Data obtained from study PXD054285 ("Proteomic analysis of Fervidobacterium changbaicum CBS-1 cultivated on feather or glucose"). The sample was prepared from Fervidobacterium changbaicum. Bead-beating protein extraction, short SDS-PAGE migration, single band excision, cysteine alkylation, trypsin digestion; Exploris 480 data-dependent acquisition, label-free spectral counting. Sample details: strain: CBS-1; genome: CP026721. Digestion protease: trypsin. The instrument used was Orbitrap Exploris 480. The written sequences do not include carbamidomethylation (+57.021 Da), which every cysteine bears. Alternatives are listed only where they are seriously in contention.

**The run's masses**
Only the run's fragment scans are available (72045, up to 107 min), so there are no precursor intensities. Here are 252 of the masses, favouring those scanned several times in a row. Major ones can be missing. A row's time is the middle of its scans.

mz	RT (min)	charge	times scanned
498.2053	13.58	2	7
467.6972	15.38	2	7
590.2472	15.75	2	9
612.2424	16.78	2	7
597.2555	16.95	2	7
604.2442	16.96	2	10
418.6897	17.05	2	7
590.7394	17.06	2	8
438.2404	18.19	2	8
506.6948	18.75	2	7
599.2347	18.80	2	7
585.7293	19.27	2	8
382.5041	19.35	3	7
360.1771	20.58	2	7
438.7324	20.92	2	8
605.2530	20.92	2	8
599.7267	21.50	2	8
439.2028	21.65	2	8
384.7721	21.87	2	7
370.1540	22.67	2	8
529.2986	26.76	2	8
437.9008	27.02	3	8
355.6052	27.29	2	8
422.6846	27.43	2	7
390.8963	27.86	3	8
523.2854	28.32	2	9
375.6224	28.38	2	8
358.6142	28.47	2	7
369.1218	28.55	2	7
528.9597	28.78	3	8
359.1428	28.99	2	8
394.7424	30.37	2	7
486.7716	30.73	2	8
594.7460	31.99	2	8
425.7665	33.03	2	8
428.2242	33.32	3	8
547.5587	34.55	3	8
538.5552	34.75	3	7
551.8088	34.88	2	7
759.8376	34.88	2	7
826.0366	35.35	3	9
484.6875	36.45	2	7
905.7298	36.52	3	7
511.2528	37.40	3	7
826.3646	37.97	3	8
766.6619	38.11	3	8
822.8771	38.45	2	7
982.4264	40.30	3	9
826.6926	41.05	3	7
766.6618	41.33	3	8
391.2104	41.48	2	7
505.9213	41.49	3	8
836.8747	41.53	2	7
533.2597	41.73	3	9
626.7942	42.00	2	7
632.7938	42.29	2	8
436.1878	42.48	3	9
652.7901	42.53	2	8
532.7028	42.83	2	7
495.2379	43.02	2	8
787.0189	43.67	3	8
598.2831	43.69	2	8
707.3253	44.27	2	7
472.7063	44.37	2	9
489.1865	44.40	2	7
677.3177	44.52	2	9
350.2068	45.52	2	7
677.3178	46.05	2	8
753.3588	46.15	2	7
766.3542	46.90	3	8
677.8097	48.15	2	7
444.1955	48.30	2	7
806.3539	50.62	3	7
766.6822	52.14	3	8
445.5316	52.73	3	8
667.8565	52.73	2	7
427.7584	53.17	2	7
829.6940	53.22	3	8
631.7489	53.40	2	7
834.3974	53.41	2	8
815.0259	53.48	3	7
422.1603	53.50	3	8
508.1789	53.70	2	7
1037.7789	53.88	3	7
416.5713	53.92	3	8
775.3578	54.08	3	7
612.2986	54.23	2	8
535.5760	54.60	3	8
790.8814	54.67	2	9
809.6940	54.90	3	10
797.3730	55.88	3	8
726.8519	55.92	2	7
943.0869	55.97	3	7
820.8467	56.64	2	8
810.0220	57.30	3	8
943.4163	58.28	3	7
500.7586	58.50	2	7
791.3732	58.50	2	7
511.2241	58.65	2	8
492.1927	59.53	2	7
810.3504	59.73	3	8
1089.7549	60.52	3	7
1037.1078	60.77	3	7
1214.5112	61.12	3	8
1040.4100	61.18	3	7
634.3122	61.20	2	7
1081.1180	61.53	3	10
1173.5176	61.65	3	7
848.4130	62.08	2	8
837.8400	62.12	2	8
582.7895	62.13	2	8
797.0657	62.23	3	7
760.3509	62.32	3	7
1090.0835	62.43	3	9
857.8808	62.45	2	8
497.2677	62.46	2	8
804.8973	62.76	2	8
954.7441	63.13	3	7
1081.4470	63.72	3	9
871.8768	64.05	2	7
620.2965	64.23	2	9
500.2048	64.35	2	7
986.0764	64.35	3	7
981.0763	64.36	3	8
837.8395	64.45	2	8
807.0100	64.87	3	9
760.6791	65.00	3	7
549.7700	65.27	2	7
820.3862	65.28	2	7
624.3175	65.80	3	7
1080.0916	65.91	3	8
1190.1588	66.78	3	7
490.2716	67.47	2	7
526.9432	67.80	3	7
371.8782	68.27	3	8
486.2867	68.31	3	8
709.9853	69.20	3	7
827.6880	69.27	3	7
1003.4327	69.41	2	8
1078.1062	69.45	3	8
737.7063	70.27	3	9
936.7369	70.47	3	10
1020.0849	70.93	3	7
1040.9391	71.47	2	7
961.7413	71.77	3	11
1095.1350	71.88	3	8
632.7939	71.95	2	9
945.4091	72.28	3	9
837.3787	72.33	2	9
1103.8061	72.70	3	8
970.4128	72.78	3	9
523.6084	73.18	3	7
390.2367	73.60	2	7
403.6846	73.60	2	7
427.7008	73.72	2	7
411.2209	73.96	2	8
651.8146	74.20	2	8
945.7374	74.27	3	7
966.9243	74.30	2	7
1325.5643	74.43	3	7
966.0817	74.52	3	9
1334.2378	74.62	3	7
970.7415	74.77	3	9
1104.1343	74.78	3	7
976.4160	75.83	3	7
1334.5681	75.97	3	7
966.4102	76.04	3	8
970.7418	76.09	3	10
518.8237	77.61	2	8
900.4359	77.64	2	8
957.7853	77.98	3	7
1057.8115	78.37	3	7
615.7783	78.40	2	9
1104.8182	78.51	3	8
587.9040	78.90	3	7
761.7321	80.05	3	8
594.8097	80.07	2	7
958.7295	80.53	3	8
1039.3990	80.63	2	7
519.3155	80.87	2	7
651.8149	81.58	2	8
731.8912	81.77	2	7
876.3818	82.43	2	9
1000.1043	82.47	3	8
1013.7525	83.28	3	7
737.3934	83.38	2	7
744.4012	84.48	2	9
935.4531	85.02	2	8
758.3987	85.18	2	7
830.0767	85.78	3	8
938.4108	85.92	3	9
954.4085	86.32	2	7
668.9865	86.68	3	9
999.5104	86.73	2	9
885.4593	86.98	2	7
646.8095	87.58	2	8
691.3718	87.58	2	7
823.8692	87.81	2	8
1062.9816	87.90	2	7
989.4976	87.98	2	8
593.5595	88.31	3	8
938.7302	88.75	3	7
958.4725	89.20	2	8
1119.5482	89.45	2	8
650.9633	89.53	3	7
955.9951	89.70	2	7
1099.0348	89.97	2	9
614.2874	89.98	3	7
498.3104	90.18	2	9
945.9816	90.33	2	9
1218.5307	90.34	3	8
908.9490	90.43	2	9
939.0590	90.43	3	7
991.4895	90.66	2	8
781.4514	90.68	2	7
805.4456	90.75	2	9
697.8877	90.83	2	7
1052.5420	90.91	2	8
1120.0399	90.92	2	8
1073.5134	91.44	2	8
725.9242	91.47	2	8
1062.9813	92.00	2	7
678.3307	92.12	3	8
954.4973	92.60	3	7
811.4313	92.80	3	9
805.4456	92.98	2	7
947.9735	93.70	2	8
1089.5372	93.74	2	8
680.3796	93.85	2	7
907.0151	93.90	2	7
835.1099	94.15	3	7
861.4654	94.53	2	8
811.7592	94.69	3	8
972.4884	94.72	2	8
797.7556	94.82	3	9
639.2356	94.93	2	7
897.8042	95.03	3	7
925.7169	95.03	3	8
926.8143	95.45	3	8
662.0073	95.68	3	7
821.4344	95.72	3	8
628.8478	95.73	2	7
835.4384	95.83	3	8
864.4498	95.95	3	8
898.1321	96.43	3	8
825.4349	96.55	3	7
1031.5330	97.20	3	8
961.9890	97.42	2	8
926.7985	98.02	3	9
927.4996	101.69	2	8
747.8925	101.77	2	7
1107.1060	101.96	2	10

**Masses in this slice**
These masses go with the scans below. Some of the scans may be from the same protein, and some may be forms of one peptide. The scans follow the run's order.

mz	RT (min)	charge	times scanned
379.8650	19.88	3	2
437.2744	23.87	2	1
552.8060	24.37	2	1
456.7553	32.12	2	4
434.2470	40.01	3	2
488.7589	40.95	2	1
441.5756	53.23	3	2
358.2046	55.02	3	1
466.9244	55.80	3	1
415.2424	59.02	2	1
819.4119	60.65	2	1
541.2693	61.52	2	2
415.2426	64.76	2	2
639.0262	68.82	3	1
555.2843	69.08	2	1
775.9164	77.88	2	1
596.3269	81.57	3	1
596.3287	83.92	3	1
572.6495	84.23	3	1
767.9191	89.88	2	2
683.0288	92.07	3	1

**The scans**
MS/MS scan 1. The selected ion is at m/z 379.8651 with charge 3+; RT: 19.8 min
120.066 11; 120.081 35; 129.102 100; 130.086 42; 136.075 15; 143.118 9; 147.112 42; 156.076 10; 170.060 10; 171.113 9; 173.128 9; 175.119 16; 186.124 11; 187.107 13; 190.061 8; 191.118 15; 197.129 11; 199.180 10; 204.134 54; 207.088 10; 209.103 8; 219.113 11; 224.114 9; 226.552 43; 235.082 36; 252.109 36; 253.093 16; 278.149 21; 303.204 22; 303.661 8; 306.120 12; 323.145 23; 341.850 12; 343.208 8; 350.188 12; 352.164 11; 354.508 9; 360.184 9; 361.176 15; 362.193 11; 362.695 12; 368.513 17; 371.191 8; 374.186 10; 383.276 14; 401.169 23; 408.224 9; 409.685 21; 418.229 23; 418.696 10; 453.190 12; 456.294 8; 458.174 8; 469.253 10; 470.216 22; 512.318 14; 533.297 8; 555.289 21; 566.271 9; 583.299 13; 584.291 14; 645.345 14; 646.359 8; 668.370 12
Interpretation: NHAFLHDVGK (high, 99%)
Protein: HD domain-containing protein (CBS1_01280, A0AAE5XAD1)
Interpreted peaks: y1 = 147.112; y2 = 204.134; y3 = 303.204; y4 = 418.229; y5 = 555.289; y5^2 = 278.149; y6 = 668.370; y7^2 = 408.224; y9^3 = 341.850; b2 = 252.109; b3 = 323.145; b4 = 470.216; b5 = 583.299; y1-H2O = 129.102; y1-NH3 = 130.086; y2-H2O = 186.124; y2-NH3 = 187.107; b2-NH3 = 235.082; b3-NH3 = 306.120; b4-NH3 = 453.190; b5-NH3 = 566.271; b6-NH3^2 = 352.164; b7-NH3^2 = 409.685; a2 = 224.114; p-NH3^3 = 374.186; internal AF-CO = 191.118; internal HA = 209.103; internal AF = 219.113; internal HD = 253.093; internal HAFL = 469.253; imm(F) = 120.081

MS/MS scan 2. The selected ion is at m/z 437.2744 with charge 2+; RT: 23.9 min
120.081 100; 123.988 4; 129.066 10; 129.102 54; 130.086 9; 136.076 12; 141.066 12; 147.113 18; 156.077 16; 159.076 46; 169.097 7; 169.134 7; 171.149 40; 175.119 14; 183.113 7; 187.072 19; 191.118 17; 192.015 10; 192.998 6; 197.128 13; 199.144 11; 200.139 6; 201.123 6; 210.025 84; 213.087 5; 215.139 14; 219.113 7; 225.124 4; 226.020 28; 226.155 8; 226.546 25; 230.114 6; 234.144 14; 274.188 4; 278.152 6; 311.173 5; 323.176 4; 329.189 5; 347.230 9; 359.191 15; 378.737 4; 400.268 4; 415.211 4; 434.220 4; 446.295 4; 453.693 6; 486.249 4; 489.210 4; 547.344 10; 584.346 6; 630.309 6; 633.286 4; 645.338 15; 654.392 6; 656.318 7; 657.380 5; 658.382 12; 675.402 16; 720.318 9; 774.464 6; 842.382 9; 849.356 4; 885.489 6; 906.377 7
Interpretation: VVQTVISK (high, 99%)
Protein: Chromate transporter (CBS1_00615, A0ABX5QPK3)
Interpreted peaks: y1 = 147.113; y2 = 234.144; y3 = 347.230; y4 = 446.295; y5 = 547.344; y6 = 675.402; y7 = 774.464; b2 = 199.144; y1-H2O = 129.102; y1-NH3 = 130.086; y4-NH3^2 = 215.139; y6-NH3 = 658.382; y7-H2O^2 = 378.737; a2 = 171.149

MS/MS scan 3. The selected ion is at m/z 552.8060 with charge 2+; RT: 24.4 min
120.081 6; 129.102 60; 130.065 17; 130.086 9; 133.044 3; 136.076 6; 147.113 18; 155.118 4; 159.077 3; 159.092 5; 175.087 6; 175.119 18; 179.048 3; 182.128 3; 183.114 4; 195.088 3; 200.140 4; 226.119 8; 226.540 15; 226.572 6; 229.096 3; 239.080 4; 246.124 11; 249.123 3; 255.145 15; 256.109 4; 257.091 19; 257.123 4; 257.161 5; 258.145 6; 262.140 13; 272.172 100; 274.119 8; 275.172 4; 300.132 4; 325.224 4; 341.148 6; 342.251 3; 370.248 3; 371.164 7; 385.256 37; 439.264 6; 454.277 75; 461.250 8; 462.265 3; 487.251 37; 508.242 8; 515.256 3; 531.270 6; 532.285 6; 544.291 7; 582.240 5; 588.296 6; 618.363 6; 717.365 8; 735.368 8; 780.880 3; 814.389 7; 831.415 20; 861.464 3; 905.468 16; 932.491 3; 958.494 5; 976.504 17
Interpretation: KAGLFTPQDK (high, 99%)
Protein: HD domain-containing protein (CBS1_01280, A0AAE5XAD1)
Interpreted peaks: y1 = 147.113; y2 = 262.140; y4 = 487.251; y5 = 588.296; y6 = 735.368; y8 = 905.468; y9 = 976.504; b2 = 200.140; b3 = 257.161; b4 = 370.248; b6 = 618.363; b9 = 958.494; y1-H2O = 129.102; y1-NH3 = 130.086; y6-H2O = 717.365; y7-NH3 = 831.415; b2-H2O = 182.128; b2-NH3 = 183.114; a4 = 342.251; p-NH3^2 = 544.291; internal PQD = 341.148; imm(F) = 120.081

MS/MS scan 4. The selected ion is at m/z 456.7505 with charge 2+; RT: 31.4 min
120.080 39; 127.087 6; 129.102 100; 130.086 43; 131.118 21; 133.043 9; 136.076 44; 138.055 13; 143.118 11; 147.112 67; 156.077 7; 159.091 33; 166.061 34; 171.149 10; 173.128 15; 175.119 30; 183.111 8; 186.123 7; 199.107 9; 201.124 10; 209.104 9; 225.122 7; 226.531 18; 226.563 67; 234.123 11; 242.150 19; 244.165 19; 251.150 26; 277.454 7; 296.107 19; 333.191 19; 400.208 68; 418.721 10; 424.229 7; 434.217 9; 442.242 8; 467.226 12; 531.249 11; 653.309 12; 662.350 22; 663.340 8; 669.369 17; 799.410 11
Interpretation: IHESLWK (high, 98%)
Protein: HD domain-containing protein (CBS1_01280, A0AAE5XAD1)
Interpreted peaks: y1 = 147.112; y2 = 333.191; y5 = 662.350; y6 = 799.410; y6^2 = 400.208; b2 = 251.150; b4 = 467.226; y1-H2O = 129.102; y1-NH3 = 130.086; imm(W) = 159.091

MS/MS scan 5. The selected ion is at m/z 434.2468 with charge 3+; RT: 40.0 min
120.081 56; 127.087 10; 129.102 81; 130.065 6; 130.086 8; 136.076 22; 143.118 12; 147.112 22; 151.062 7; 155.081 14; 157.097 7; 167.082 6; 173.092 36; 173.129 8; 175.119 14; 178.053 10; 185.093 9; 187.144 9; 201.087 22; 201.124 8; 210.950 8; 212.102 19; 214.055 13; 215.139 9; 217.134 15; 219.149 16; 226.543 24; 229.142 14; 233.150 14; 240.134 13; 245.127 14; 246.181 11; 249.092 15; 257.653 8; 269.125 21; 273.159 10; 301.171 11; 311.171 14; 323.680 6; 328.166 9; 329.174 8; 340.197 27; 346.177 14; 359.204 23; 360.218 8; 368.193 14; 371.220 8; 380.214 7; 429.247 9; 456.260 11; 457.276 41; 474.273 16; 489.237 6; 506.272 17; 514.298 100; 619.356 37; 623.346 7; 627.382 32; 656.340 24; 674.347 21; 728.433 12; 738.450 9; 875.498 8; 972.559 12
Interpretation: AEKPFTLGPNVK (high, 99%)
Interpreted peaks: y1 = 147.112; y2 = 246.181; y4 = 457.276; y4^2 = 229.142; y5 = 514.298; y5^2 = 257.653; y6 = 627.382; y7 = 728.433; y8 = 875.498; y9 = 972.559; b2 = 201.087; b6 = 674.347; y1-H2O = 129.102; y1-NH3 = 130.086; y8-H2O^2 = 429.247; b3-H2O = 311.171; b6-H2O = 656.340; a2 = 173.092; internal GP-CO = 127.087; internal GP = 155.081; internal TL-CO = 187.144; internal PN = 212.102; internal TL = 215.139; internal PF-CO = 217.134; internal PF = 245.127; internal GPN = 269.125; internal PFT-H2O = 328.166; internal PFT = 346.177; internal GPNV = 368.193; internal KPFT = 474.273; imm(F) = 120.081

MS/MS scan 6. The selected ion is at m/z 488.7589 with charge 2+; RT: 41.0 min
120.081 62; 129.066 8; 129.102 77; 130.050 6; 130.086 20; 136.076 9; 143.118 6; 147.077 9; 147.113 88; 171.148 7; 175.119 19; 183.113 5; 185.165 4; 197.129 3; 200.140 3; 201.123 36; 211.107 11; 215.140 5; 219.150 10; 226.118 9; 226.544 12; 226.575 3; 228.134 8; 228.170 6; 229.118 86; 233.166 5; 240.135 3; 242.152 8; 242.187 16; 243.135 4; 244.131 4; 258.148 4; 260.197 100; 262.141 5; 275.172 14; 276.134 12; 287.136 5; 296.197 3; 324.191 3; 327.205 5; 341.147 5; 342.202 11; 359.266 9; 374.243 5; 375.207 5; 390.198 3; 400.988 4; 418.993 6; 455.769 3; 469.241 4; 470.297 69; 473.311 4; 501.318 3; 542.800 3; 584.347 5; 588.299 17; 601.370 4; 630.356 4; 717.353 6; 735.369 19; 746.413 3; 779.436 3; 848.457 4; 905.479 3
Compared with scan 3, the neutral mass is about 128.09 Da lighter. The peaks in common include scan 3's y1, y2, y5, y6 and y8. Moved by the same mass: scan 3's b3 to 129.066 (b2 here), b4 to 242.152 (b3 here).
Interpretation: AGLFTPQDK (high, 99%)
Protein: HD domain-containing protein (CBS1_01280, A0AAE5XAD1)
Interpreted peaks: y1 = 147.113; y2 = 262.141; y3 = 390.198; y4^2 = 244.131; y5 = 588.299; y6 = 735.369; y7 = 848.457; y8 = 905.479; b2 = 129.066; b3 = 242.152; y1-H2O = 129.102; y1-NH3 = 130.086; y4-H2O = 469.241; y6-H2O = 717.353; internal PQD = 341.147; imm(F) = 120.081

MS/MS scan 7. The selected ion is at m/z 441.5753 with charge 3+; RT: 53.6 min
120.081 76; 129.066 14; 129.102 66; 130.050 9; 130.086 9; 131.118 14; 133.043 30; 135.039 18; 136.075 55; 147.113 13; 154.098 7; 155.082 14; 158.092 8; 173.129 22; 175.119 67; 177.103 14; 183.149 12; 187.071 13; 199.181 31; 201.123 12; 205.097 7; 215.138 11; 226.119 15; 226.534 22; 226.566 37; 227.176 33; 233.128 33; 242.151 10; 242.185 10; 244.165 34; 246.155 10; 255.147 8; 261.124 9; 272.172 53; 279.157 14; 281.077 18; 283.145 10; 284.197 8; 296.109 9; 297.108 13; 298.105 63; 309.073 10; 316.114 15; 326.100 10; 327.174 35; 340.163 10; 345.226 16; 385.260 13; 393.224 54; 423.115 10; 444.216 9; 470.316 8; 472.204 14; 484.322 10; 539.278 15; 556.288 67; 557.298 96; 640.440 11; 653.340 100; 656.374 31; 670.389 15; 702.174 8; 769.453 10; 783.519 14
Interpretation: LKGEEIPYFAR (high, 99%)
Protein: HD domain-containing protein (CBS1_01280, A0AAE5XAD1)
Interpreted peaks: y1 = 175.119; y2 = 246.155; y3 = 393.224; y4 = 556.288; y5 = 653.340; y5^2 = 327.174; b2 = 242.185; b5 = 557.298; b9^2 = 539.278; y1-NH3 = 158.092; internal GE = 187.071; internal PY-CO = 233.128; internal PY = 261.124; internal GEE-H2O = 298.105; internal GEE = 316.114; imm(F) = 120.081; imm(Y) = 136.075

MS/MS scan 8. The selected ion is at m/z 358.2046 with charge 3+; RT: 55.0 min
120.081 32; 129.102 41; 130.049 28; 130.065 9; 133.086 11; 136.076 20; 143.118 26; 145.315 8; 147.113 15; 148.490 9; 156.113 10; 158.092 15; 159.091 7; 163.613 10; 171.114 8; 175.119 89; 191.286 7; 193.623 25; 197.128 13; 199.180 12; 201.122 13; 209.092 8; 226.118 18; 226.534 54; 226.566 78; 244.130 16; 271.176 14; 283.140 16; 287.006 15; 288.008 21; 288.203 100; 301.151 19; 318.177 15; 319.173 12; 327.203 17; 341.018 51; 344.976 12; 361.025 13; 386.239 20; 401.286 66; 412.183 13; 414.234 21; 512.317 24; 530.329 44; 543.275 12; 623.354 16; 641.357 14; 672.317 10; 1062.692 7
Interpretation: DKGIEELLR (high, 99%)
Protein: HD domain-containing protein (CBS1_01280, A0AAE5XAD1)
Interpreted peaks: y1 = 175.119; y2 = 288.203; y3 = 401.286; y4 = 530.329; b2 = 244.130; b3 = 301.151; b4 = 414.234; b5 = 543.275; b6 = 672.317; y1-NH3 = 158.092; y2-NH3 = 271.176; y4-H2O = 512.317; y5-H2O = 641.357; b2-H2O = 226.118; b3-H2O = 283.140; a4 = 386.239; internal GI-CO = 143.118; internal GI = 171.114

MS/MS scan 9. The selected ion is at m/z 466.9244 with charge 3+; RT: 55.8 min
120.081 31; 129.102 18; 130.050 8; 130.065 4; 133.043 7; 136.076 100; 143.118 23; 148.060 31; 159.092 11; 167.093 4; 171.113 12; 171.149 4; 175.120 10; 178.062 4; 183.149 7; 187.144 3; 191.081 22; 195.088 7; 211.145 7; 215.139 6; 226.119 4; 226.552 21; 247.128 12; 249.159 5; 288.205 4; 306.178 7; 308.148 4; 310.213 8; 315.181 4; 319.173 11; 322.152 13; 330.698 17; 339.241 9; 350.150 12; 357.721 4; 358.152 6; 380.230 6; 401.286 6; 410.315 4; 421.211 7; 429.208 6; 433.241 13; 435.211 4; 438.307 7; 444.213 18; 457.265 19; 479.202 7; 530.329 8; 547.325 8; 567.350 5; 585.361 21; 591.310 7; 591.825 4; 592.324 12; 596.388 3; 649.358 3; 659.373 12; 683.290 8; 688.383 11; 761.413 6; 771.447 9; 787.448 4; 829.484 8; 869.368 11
Against scan 8, the neutral mass is about 326.16 Da heavier. The peaks in common include scan 8's y1, y2, y3 and y4.
Interpretation: TPQDKGIEELLR (fairly high, 90%)
Protein: HD domain-containing protein (CBS1_01280, A0AAE5XAD1)
Interpreted peaks: y1 = 175.120; y2 = 288.205; y3 = 401.286; y4 = 530.329; y5 = 659.373; y7 = 829.484; y11^2 = 649.358; y11^3 = 433.241; y10-H2O^2 = 591.825; y10-NH3^2 = 592.324; a2 = 171.113

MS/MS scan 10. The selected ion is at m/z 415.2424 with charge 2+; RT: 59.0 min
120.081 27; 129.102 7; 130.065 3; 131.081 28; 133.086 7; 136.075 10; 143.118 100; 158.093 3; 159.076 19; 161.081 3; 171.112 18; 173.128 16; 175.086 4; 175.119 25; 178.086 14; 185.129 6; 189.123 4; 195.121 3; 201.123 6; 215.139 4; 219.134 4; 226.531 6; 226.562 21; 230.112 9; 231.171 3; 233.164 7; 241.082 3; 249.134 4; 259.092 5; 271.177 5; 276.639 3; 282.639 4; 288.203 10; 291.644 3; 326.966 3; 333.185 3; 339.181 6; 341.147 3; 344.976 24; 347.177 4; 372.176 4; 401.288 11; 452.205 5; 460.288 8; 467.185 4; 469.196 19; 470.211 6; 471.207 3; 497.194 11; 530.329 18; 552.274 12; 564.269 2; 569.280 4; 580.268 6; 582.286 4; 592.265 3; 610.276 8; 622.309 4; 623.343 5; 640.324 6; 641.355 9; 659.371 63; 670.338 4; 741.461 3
Against scan 8, the neutral mass is about 243.12 Da lighter. Shared peaks include that scan's y1, y2, y3 and y4. Shifted by that mass: scan 8's b4 to 171.112 (b2 here).
Interpretation: GIEELLR (medium, 70%); GIEELIR (very low, 25%)
The I/L forms fit the peaks equally well.
Protein: HD domain-containing protein (CBS1_01280, A0AAE5XAD1)
Interpreted peaks, assuming the first: y1 = 175.119; y2 = 288.203; y3 = 401.288; y4 = 530.329; y5 = 659.371; b2 = 171.112; y1-NH3 = 158.093; y2-NH3 = 271.177; y5-H2O = 641.355; a2 = 143.118; internal IEE = 372.176

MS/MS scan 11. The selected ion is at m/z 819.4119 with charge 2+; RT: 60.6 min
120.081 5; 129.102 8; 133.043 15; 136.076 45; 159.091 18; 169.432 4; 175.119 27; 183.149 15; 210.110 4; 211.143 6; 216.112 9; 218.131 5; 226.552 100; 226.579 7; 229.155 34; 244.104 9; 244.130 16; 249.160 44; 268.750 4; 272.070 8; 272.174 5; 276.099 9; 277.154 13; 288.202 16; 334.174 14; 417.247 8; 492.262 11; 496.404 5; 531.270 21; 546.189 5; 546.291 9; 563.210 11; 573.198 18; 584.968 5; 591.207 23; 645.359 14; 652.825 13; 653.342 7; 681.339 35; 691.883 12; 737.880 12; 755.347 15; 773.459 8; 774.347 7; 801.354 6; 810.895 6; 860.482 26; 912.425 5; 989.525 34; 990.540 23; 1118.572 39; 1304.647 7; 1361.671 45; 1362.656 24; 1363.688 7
Interpretation: YLGWEESKVEELR (high, 99%)
Protein: HD domain-containing protein (CBS1_01280, A0AAE5XAD1)
Interpreted peaks: y1 = 175.119; y2 = 288.202; y3 = 417.247; y4 = 546.291; y5 = 645.359; y6 = 773.459; y7 = 860.482; y8 = 989.525; y9 = 1118.572; y10 = 1304.647; y10^2 = 652.825; y11 = 1361.671; y11^2 = 681.339; y12^2 = 737.880; b2 = 277.154; b3 = 334.174; a2 = 249.160; p-NH3^2 = 810.895; imm(Y) = 136.076; imm(W) = 159.091

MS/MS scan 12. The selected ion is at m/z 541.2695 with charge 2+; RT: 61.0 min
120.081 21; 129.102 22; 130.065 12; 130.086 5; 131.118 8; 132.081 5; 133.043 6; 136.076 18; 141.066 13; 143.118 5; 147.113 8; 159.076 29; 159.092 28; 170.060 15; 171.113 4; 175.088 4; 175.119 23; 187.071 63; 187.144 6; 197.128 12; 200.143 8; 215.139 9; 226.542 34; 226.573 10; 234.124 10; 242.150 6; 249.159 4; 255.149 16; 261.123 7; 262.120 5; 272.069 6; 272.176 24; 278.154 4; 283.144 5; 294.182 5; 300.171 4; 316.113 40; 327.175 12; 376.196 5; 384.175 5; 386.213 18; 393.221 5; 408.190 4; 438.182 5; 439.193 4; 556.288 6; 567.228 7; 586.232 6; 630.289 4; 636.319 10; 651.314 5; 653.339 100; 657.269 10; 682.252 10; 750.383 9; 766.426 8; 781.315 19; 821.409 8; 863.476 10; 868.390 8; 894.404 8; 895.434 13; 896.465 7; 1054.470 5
Relative to scan 7, the neutral mass is about 241.18 Da lighter. Shared peaks include scan 7's y1, y3, y4, y5 and y5^2. Shifted by that mass: scan 7's b5 to 316.113 (b3 here).
Interpretation: GEEIPYFAR (high, 99%)
Protein: HD domain-containing protein (CBS1_01280, A0AAE5XAD1)
Interpreted peaks: y1 = 175.119; y3 = 393.221; y4 = 556.288; y5 = 653.339; y5^2 = 327.175; y6 = 766.426; b2 = 187.071; b3 = 316.113; y3-NH3 = 376.196; y5-NH3 = 636.319; a2 = 159.076; internal PY = 261.123; internal PYF = 408.190; imm(F) = 120.081; imm(Y) = 136.076
Likely interfering peptide: WLVDECMK/2 at m/z 540.75, with y1 = 147.113; y2 = 278.154; b2 = 300.171; y3 = 438.182; y4 = 567.228; y5 = 682.252; y6 = 781.315; y7 = 894.404

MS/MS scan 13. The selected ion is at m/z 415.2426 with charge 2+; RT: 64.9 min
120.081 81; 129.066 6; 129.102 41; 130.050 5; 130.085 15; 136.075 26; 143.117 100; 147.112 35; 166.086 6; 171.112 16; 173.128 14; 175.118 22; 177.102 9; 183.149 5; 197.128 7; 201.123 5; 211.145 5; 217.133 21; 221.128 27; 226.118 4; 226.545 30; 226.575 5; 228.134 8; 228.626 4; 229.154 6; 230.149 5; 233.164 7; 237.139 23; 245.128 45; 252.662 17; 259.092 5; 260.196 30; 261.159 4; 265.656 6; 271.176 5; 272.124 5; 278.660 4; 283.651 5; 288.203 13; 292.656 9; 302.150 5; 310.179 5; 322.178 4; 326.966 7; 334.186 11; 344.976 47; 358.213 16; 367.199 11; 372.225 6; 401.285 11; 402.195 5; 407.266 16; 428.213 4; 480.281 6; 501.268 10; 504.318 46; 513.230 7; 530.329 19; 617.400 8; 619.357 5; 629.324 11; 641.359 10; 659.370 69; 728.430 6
Relative to scan 8, this peptide measures about 243.12 Da lighter. Shared peaks include scan 8's y1, y2, y3 and y4. Moved by the same mass: that scan's b4 to 171.112 (b2 here).
Interpretation: GIEELLR (medium, 70%); GIEELIR (very low, 25%)
The I/L forms fit the peaks equally well.
Protein: HD domain-containing protein (CBS1_01280, A0AAE5XAD1)
Interpreted peaks, assuming the first: y1 = 175.118; y2 = 288.203; y3 = 401.285; y4 = 530.329; y5 = 659.370; b2 = 171.112; y2-NH3 = 271.176; y5-H2O = 641.359; a2 = 143.117

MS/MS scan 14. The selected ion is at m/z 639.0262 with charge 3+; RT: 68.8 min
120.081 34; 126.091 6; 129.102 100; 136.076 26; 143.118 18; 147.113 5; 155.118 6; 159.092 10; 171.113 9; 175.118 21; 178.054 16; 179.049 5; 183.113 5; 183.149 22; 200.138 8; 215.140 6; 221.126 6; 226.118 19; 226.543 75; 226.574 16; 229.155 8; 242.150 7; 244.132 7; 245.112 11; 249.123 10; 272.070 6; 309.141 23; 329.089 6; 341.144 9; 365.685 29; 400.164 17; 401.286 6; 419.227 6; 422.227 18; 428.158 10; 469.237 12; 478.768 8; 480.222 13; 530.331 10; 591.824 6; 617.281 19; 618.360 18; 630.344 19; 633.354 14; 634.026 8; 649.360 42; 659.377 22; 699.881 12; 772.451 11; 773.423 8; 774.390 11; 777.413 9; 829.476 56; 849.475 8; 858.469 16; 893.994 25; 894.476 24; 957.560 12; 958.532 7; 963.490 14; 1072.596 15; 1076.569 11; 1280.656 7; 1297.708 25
Relative to scan 9, the neutral mass is about 516.31 Da heavier. Recurring here: scan 9's y1, y3, y4, y5, y7 and y11^2.
Interpretation: KAGLFTPQDKGIEELLR (high, 99%)
Protein: HD domain-containing protein (CBS1_01280, A0AAE5XAD1)
Interpreted peaks: y1 = 175.118; y3 = 401.286; y4 = 530.331; y5 = 659.377; y6 = 772.451; y7 = 829.476; y8 = 957.560; y9 = 1072.596; y11 = 1297.708; y11^2 = 649.360; y12^2 = 699.881; y13^2 = 773.423; y15^2 = 858.469; y16^2 = 893.994; b2 = 200.138; b6 = 618.360; y10-H2O^2 = 591.824; y15-H2O^2 = 849.475; b2-NH3 = 183.113; b3-H2O^2 = 120.081; p-NH3^3 = 633.354; internal AGL = 242.150; internal PQD = 341.144; internal GLFT = 419.227; internal PQDK = 469.237

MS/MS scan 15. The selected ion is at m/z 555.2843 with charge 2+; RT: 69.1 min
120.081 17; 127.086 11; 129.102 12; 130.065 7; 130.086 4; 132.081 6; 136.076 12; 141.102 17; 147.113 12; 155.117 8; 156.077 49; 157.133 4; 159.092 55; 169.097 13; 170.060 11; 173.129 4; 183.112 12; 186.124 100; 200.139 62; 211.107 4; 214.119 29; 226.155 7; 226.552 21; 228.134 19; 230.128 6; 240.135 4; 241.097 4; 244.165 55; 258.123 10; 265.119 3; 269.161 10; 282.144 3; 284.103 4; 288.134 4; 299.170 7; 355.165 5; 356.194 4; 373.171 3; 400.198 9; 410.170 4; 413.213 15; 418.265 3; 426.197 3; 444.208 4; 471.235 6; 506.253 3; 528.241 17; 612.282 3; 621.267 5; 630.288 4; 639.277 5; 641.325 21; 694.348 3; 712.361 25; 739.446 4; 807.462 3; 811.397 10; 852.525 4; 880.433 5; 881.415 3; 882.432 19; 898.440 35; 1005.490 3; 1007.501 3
Interpretation: NLAGTFFDPK (high, 99%)
Protein: HD domain-containing protein (CBS1_01280, A0AAE5XAD1)
Interpreted peaks: y1 = 147.113; y2 = 244.165; y7 = 811.397; y8 = 882.432; b2 = 228.134; b3 = 299.170; b4 = 356.194; y1-H2O = 129.102; y1-NH3 = 130.086; y2-H2O = 226.155; b2-NH3 = 211.107; b3-NH3 = 282.144; a2 = 200.139; internal FFD = 410.170; imm(F) = 120.081

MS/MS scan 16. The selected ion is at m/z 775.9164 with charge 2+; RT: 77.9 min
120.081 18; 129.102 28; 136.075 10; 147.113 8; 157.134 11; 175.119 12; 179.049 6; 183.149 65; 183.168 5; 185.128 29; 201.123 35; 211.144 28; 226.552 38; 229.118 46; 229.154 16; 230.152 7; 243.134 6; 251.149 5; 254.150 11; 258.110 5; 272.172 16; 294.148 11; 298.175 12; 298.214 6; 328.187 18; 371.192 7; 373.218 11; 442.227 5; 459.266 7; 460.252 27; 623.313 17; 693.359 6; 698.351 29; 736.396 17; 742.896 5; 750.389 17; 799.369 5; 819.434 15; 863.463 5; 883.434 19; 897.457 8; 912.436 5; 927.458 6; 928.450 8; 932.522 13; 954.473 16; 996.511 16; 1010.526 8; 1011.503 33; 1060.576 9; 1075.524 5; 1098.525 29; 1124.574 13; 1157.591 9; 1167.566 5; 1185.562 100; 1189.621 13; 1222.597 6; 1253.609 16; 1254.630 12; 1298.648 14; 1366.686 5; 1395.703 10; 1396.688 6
Interpretation: IAIEQLM(+15.99)LYSPTR (high, 99%)
Protein: HD domain-containing protein (CBS1_01280, A0AAE5XAD1)
Interpreted peaks: y1 = 175.119; y3 = 373.218; y4 = 460.252; y5 = 623.313; y6 = 736.396; y7 = 883.434; y7^2 = 442.227; y8 = 996.511; y9 = 1124.574; y10 = 1253.609; y11 = 1366.686; b2 = 185.128; b3 = 298.214; y7-CH4SO = 819.434; y8-CH4SO = 932.522; y9-CH4SO = 1060.576; y10-CH4SO = 1189.621; a2 = 157.134; internal IEQ = 371.192; imm(Y) = 136.075

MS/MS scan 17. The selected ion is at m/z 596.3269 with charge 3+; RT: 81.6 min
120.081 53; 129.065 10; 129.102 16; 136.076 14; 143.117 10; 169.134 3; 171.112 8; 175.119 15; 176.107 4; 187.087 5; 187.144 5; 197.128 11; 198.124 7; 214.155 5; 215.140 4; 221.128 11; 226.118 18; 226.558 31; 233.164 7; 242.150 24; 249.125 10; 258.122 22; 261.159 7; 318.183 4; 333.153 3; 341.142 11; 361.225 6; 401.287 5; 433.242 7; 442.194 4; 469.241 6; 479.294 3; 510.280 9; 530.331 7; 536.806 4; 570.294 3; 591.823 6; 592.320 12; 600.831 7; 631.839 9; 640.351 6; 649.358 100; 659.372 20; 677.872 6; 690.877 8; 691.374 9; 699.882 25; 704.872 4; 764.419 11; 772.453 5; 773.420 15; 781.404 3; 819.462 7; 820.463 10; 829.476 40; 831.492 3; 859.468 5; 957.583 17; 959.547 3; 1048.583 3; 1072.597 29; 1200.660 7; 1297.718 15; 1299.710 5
Relative to scan 14, this peptide measures about 128.10 Da lighter. Recurring here: that scan's y5, y6, y7, y9, y11, y11^2, y12^2 and y13^2.
Interpretation: AGLFTPQDKGIEELLR (high, 99%)
Protein: HD domain-containing protein (CBS1_01280, A0AAE5XAD1)
Interpreted peaks: y1 = 175.119; y3 = 401.287; y4 = 530.331; y5 = 659.372; y6 = 772.453; y7 = 829.476; y8 = 957.583; y8^2 = 479.294; y9 = 1072.597; y9^2 = 536.806; y10 = 1200.660; y10^2 = 600.831; y11 = 1297.718; y11^2 = 649.358; y12^2 = 699.882; y13^2 = 773.420; b2 = 129.065; b3 = 242.150; y10-H2O^2 = 591.823; y10-NH3^2 = 592.320; y11-H2O^2 = 640.351; y12-H2O^2 = 690.877; y12-NH3^2 = 691.374; y13-H2O^2 = 764.419; a3 = 214.155; internal GL-CO = 143.117; internal GL = 171.112; internal PQ-CO = 198.124; internal FT-CO = 221.128; internal PQ = 226.118; internal LF-CO = 233.164; internal FT = 249.125; internal LF = 261.159; internal GLF = 318.183; internal TPQD = 442.194; internal PQDK = 469.241; imm(F) = 120.081

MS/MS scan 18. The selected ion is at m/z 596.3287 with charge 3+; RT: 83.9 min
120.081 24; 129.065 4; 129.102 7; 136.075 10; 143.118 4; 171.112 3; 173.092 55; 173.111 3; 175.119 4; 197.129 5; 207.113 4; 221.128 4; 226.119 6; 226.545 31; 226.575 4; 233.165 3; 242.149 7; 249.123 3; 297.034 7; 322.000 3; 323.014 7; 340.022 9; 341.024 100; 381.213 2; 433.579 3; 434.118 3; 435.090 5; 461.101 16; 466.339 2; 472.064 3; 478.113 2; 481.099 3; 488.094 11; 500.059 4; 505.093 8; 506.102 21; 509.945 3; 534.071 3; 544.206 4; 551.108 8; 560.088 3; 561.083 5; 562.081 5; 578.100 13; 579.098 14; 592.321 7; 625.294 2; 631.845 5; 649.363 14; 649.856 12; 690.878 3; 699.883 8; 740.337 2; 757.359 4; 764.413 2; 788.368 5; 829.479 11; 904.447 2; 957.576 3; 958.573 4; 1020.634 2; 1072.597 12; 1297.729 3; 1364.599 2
Same precursor as scan 17, but 2 min later. Shared peaks include scan 17's b3, y1, y7, y8, y9, y11, y11^2 and y12^2.
Interpretation: AGLFTPQDKGIEELLR (high, 99%)
Protein: HD domain-containing protein (CBS1_01280, A0AAE5XAD1)
Interpreted peaks: y1 = 175.119; y7 = 829.479; y8 = 957.576; y9 = 1072.597; y11 = 1297.729; y11^2 = 649.363; y12^2 = 699.883; b2 = 129.065; b3 = 242.149; y10-NH3^2 = 592.321; y12-H2O^2 = 690.878; y13-H2O^2 = 764.413; imm(F) = 120.081; y8 M+1 = 958.573

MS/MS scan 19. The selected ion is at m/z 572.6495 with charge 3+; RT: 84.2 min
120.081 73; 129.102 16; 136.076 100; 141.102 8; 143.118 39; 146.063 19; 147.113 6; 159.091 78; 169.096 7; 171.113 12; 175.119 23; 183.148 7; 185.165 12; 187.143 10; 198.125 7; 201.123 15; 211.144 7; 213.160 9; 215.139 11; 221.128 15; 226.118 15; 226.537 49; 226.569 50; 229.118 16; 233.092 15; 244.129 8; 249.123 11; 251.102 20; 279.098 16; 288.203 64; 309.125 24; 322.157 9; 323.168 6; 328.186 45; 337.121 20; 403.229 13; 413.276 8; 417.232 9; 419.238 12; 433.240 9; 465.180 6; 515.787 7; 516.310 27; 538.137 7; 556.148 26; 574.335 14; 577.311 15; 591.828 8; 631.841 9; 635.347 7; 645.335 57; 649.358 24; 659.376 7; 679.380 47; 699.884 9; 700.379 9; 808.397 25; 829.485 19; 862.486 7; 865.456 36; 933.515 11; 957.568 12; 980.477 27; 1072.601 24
Relative to scan 17, this peptide measures about 71.03 Da lighter. The peaks in common include scan 17's y1, y5, y7, y8, y9, y11^2 and y12^2. Shifted by that mass: that scan's b3 to 171.113 (b2 here).
Interpretation: GLFTPQDKGIEELLR (high, 99%)
Protein: HD domain-containing protein (CBS1_01280, A0AAE5XAD1)
Interpreted peaks: y1 = 175.119; y2 = 288.203; y5 = 659.376; y7 = 829.485; y8 = 957.568; y9 = 1072.601; y11^2 = 649.358; y12^2 = 699.884; b2 = 171.113; y10-H2O^2 = 591.828; a2 = 143.118; imm(F) = 120.081; y12^2 M+1 = 700.379

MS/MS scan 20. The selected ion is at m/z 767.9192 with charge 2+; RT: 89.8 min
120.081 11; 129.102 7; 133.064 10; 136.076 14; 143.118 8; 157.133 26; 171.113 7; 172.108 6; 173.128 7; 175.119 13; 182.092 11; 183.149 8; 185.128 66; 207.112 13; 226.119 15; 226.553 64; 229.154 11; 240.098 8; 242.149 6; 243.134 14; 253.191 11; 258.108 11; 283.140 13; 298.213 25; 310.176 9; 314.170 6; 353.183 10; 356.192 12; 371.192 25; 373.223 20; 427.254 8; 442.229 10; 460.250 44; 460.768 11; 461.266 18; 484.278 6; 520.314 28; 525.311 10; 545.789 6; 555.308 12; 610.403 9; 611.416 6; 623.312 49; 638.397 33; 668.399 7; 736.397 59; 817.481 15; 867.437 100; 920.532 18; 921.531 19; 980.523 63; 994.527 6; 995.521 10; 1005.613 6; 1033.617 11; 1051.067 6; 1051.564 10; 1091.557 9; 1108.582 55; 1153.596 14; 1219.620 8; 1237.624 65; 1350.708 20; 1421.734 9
Against scan 16, this peptide measures about 15.99 Da lighter. The peaks in common include scan 16's b2, b3, y1, y3, y4, y5 and y6. Shifted by that mass: scan 16's y7 to 867.437, y8 to 980.523, y9 to 1108.582, y10 to 1237.624, y11 to 1350.708.
Interpretation: IAIEQLMLYSPTR (high, 99%)
Protein: HD domain-containing protein (CBS1_01280, A0AAE5XAD1)
Interpreted peaks: y1 = 175.119; y3 = 373.223; y4 = 460.250; y5 = 623.312; y6 = 736.397; y7 = 867.437; y8 = 980.523; y9 = 1108.582; y10 = 1237.624; y11 = 1350.708; y12 = 1421.734; b2 = 185.128; b3 = 298.213; b4 = 427.254; b5 = 555.308; b6 = 668.399; y3-NH3 = 356.192; y9-NH3 = 1091.557; y9-H2O^2 = 545.789; y10-H2O = 1219.620; a2 = 157.133; internal EQ-H2O = 240.098; internal QL = 242.149; internal IE = 243.134; internal EQ = 258.108; internal AIE = 314.170; internal IEQ-H2O = 353.183; internal IEQ = 371.192; internal AIEQ = 442.229; internal IEQL = 484.278; imm(Y) = 136.076
Likely interfering peptide: RVPTALPQGLLGYDPSLPLYK/3 at m/z 766.77, with y2 = 310.176; y4 = 520.314; b5 = 525.311; b6 = 638.397; y7 = 817.481; b9 = 920.532; b10 = 1033.617

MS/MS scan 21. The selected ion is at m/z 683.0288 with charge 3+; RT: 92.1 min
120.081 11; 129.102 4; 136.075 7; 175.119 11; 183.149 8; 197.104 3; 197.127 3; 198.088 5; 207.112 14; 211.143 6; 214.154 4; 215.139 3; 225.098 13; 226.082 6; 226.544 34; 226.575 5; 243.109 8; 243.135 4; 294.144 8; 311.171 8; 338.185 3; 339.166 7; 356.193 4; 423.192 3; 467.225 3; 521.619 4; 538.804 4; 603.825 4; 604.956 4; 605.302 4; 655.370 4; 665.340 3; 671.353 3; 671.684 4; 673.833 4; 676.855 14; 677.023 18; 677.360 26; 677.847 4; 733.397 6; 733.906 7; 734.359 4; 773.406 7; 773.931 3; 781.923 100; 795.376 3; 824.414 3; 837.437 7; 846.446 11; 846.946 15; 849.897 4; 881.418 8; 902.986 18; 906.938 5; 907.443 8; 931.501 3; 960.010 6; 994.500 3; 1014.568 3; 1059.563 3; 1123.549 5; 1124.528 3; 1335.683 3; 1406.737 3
Interpretation: QNLEPLFEQYINNLRR (high, 99%)
Protein: Keratin, type II cytoskeletal 5 (KRT5, P13647, Homo sapiens) (or a close relative), a common contaminant
Interpreted peaks: y1 = 175.119; y8^2 = 538.804; y10^2 = 676.855; y11^2 = 733.397; y12^2 = 781.923; y13^2 = 846.446; y14^2 = 902.986; y15^2 = 960.010; b2 = 243.109; b3 = 356.193; y5-NH3 = 655.370; y7-NH3 = 931.501; y8-NH3 = 1059.563; y10-NH3 = 1335.683; y12-NH3^2 = 773.406; y13-H2O^2 = 837.437; b2-H2O = 225.098; b2-NH3 = 226.082; b3-H2O = 338.185; b3-NH3 = 339.166; b4-H2O = 467.225; p-H2O^3 = 677.023; p-NH3^3 = 677.360; internal PL-CO = 183.149; internal PL = 211.143; internal LE-CO = 215.139; internal LE = 243.135; imm(F) = 120.081; imm(Y) = 136.075; y13^2 M+1 = 846.946

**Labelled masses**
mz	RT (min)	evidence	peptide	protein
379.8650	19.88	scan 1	NHAFLHDVGK	HD domain-containing protein (A0AAE5XAD1)
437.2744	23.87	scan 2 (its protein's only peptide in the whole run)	VVQTVISK	Chromate transporter (A0ABX5QPK3) (rests on one peptide)
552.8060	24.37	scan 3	KAGLFTPQDK	HD domain-containing protein (A0AAE5XAD1)
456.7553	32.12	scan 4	IHESLWK	HD domain-containing protein (A0AAE5XAD1)
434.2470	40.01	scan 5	AEKPFTLGPNVK	-
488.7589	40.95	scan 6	AGLFTPQDK	HD domain-containing protein (A0AAE5XAD1)
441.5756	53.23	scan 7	LKGEEIPYFAR	HD domain-containing protein (A0AAE5XAD1)
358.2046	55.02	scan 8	DKGIEELLR	HD domain-containing protein (A0AAE5XAD1)
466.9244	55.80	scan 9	TPQDKGIEELLR	HD domain-containing protein (A0AAE5XAD1)
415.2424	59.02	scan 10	GIEELLR (I or L uncertain)	HD domain-containing protein (A0AAE5XAD1)
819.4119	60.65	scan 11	YLGWEESKVEELR	HD domain-containing protein (A0AAE5XAD1)
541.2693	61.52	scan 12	GEEIPYFAR	HD domain-containing protein (A0AAE5XAD1)
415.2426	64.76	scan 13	GIEELLR (I or L uncertain)	HD domain-containing protein (A0AAE5XAD1)
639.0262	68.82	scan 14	KAGLFTPQDKGIEELLR	HD domain-containing protein (A0AAE5XAD1)
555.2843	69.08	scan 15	NLAGTFFDPK	HD domain-containing protein (A0AAE5XAD1)
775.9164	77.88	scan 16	IAIEQLM(+15.99)LYSPTR	HD domain-containing protein (A0AAE5XAD1)
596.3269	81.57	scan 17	AGLFTPQDKGIEELLR	HD domain-containing protein (A0AAE5XAD1)
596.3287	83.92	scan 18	AGLFTPQDKGIEELLR	HD domain-containing protein (A0AAE5XAD1)
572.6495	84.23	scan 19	GLFTPQDKGIEELLR	HD domain-containing protein (A0AAE5XAD1)
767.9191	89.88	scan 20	IAIEQLMLYSPTR	HD domain-containing protein (A0AAE5XAD1)
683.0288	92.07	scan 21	QNLEPLFEQYINNLRR	KRT5 of Homo sapiens (or a close relative), a contaminant

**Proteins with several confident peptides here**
- Scans 1, 3, 4, 6, 7, 8, 9, 10, 11, 12, 13, 14, 15, 16, 17, 18, 19 and 20: 15 peptides of HD domain-containing protein (CBS1_01280, A0AAE5XAD1). These scans cover residues 65-81, 115-150, 171-177, 198-208 and 243-252 of its 270 residues.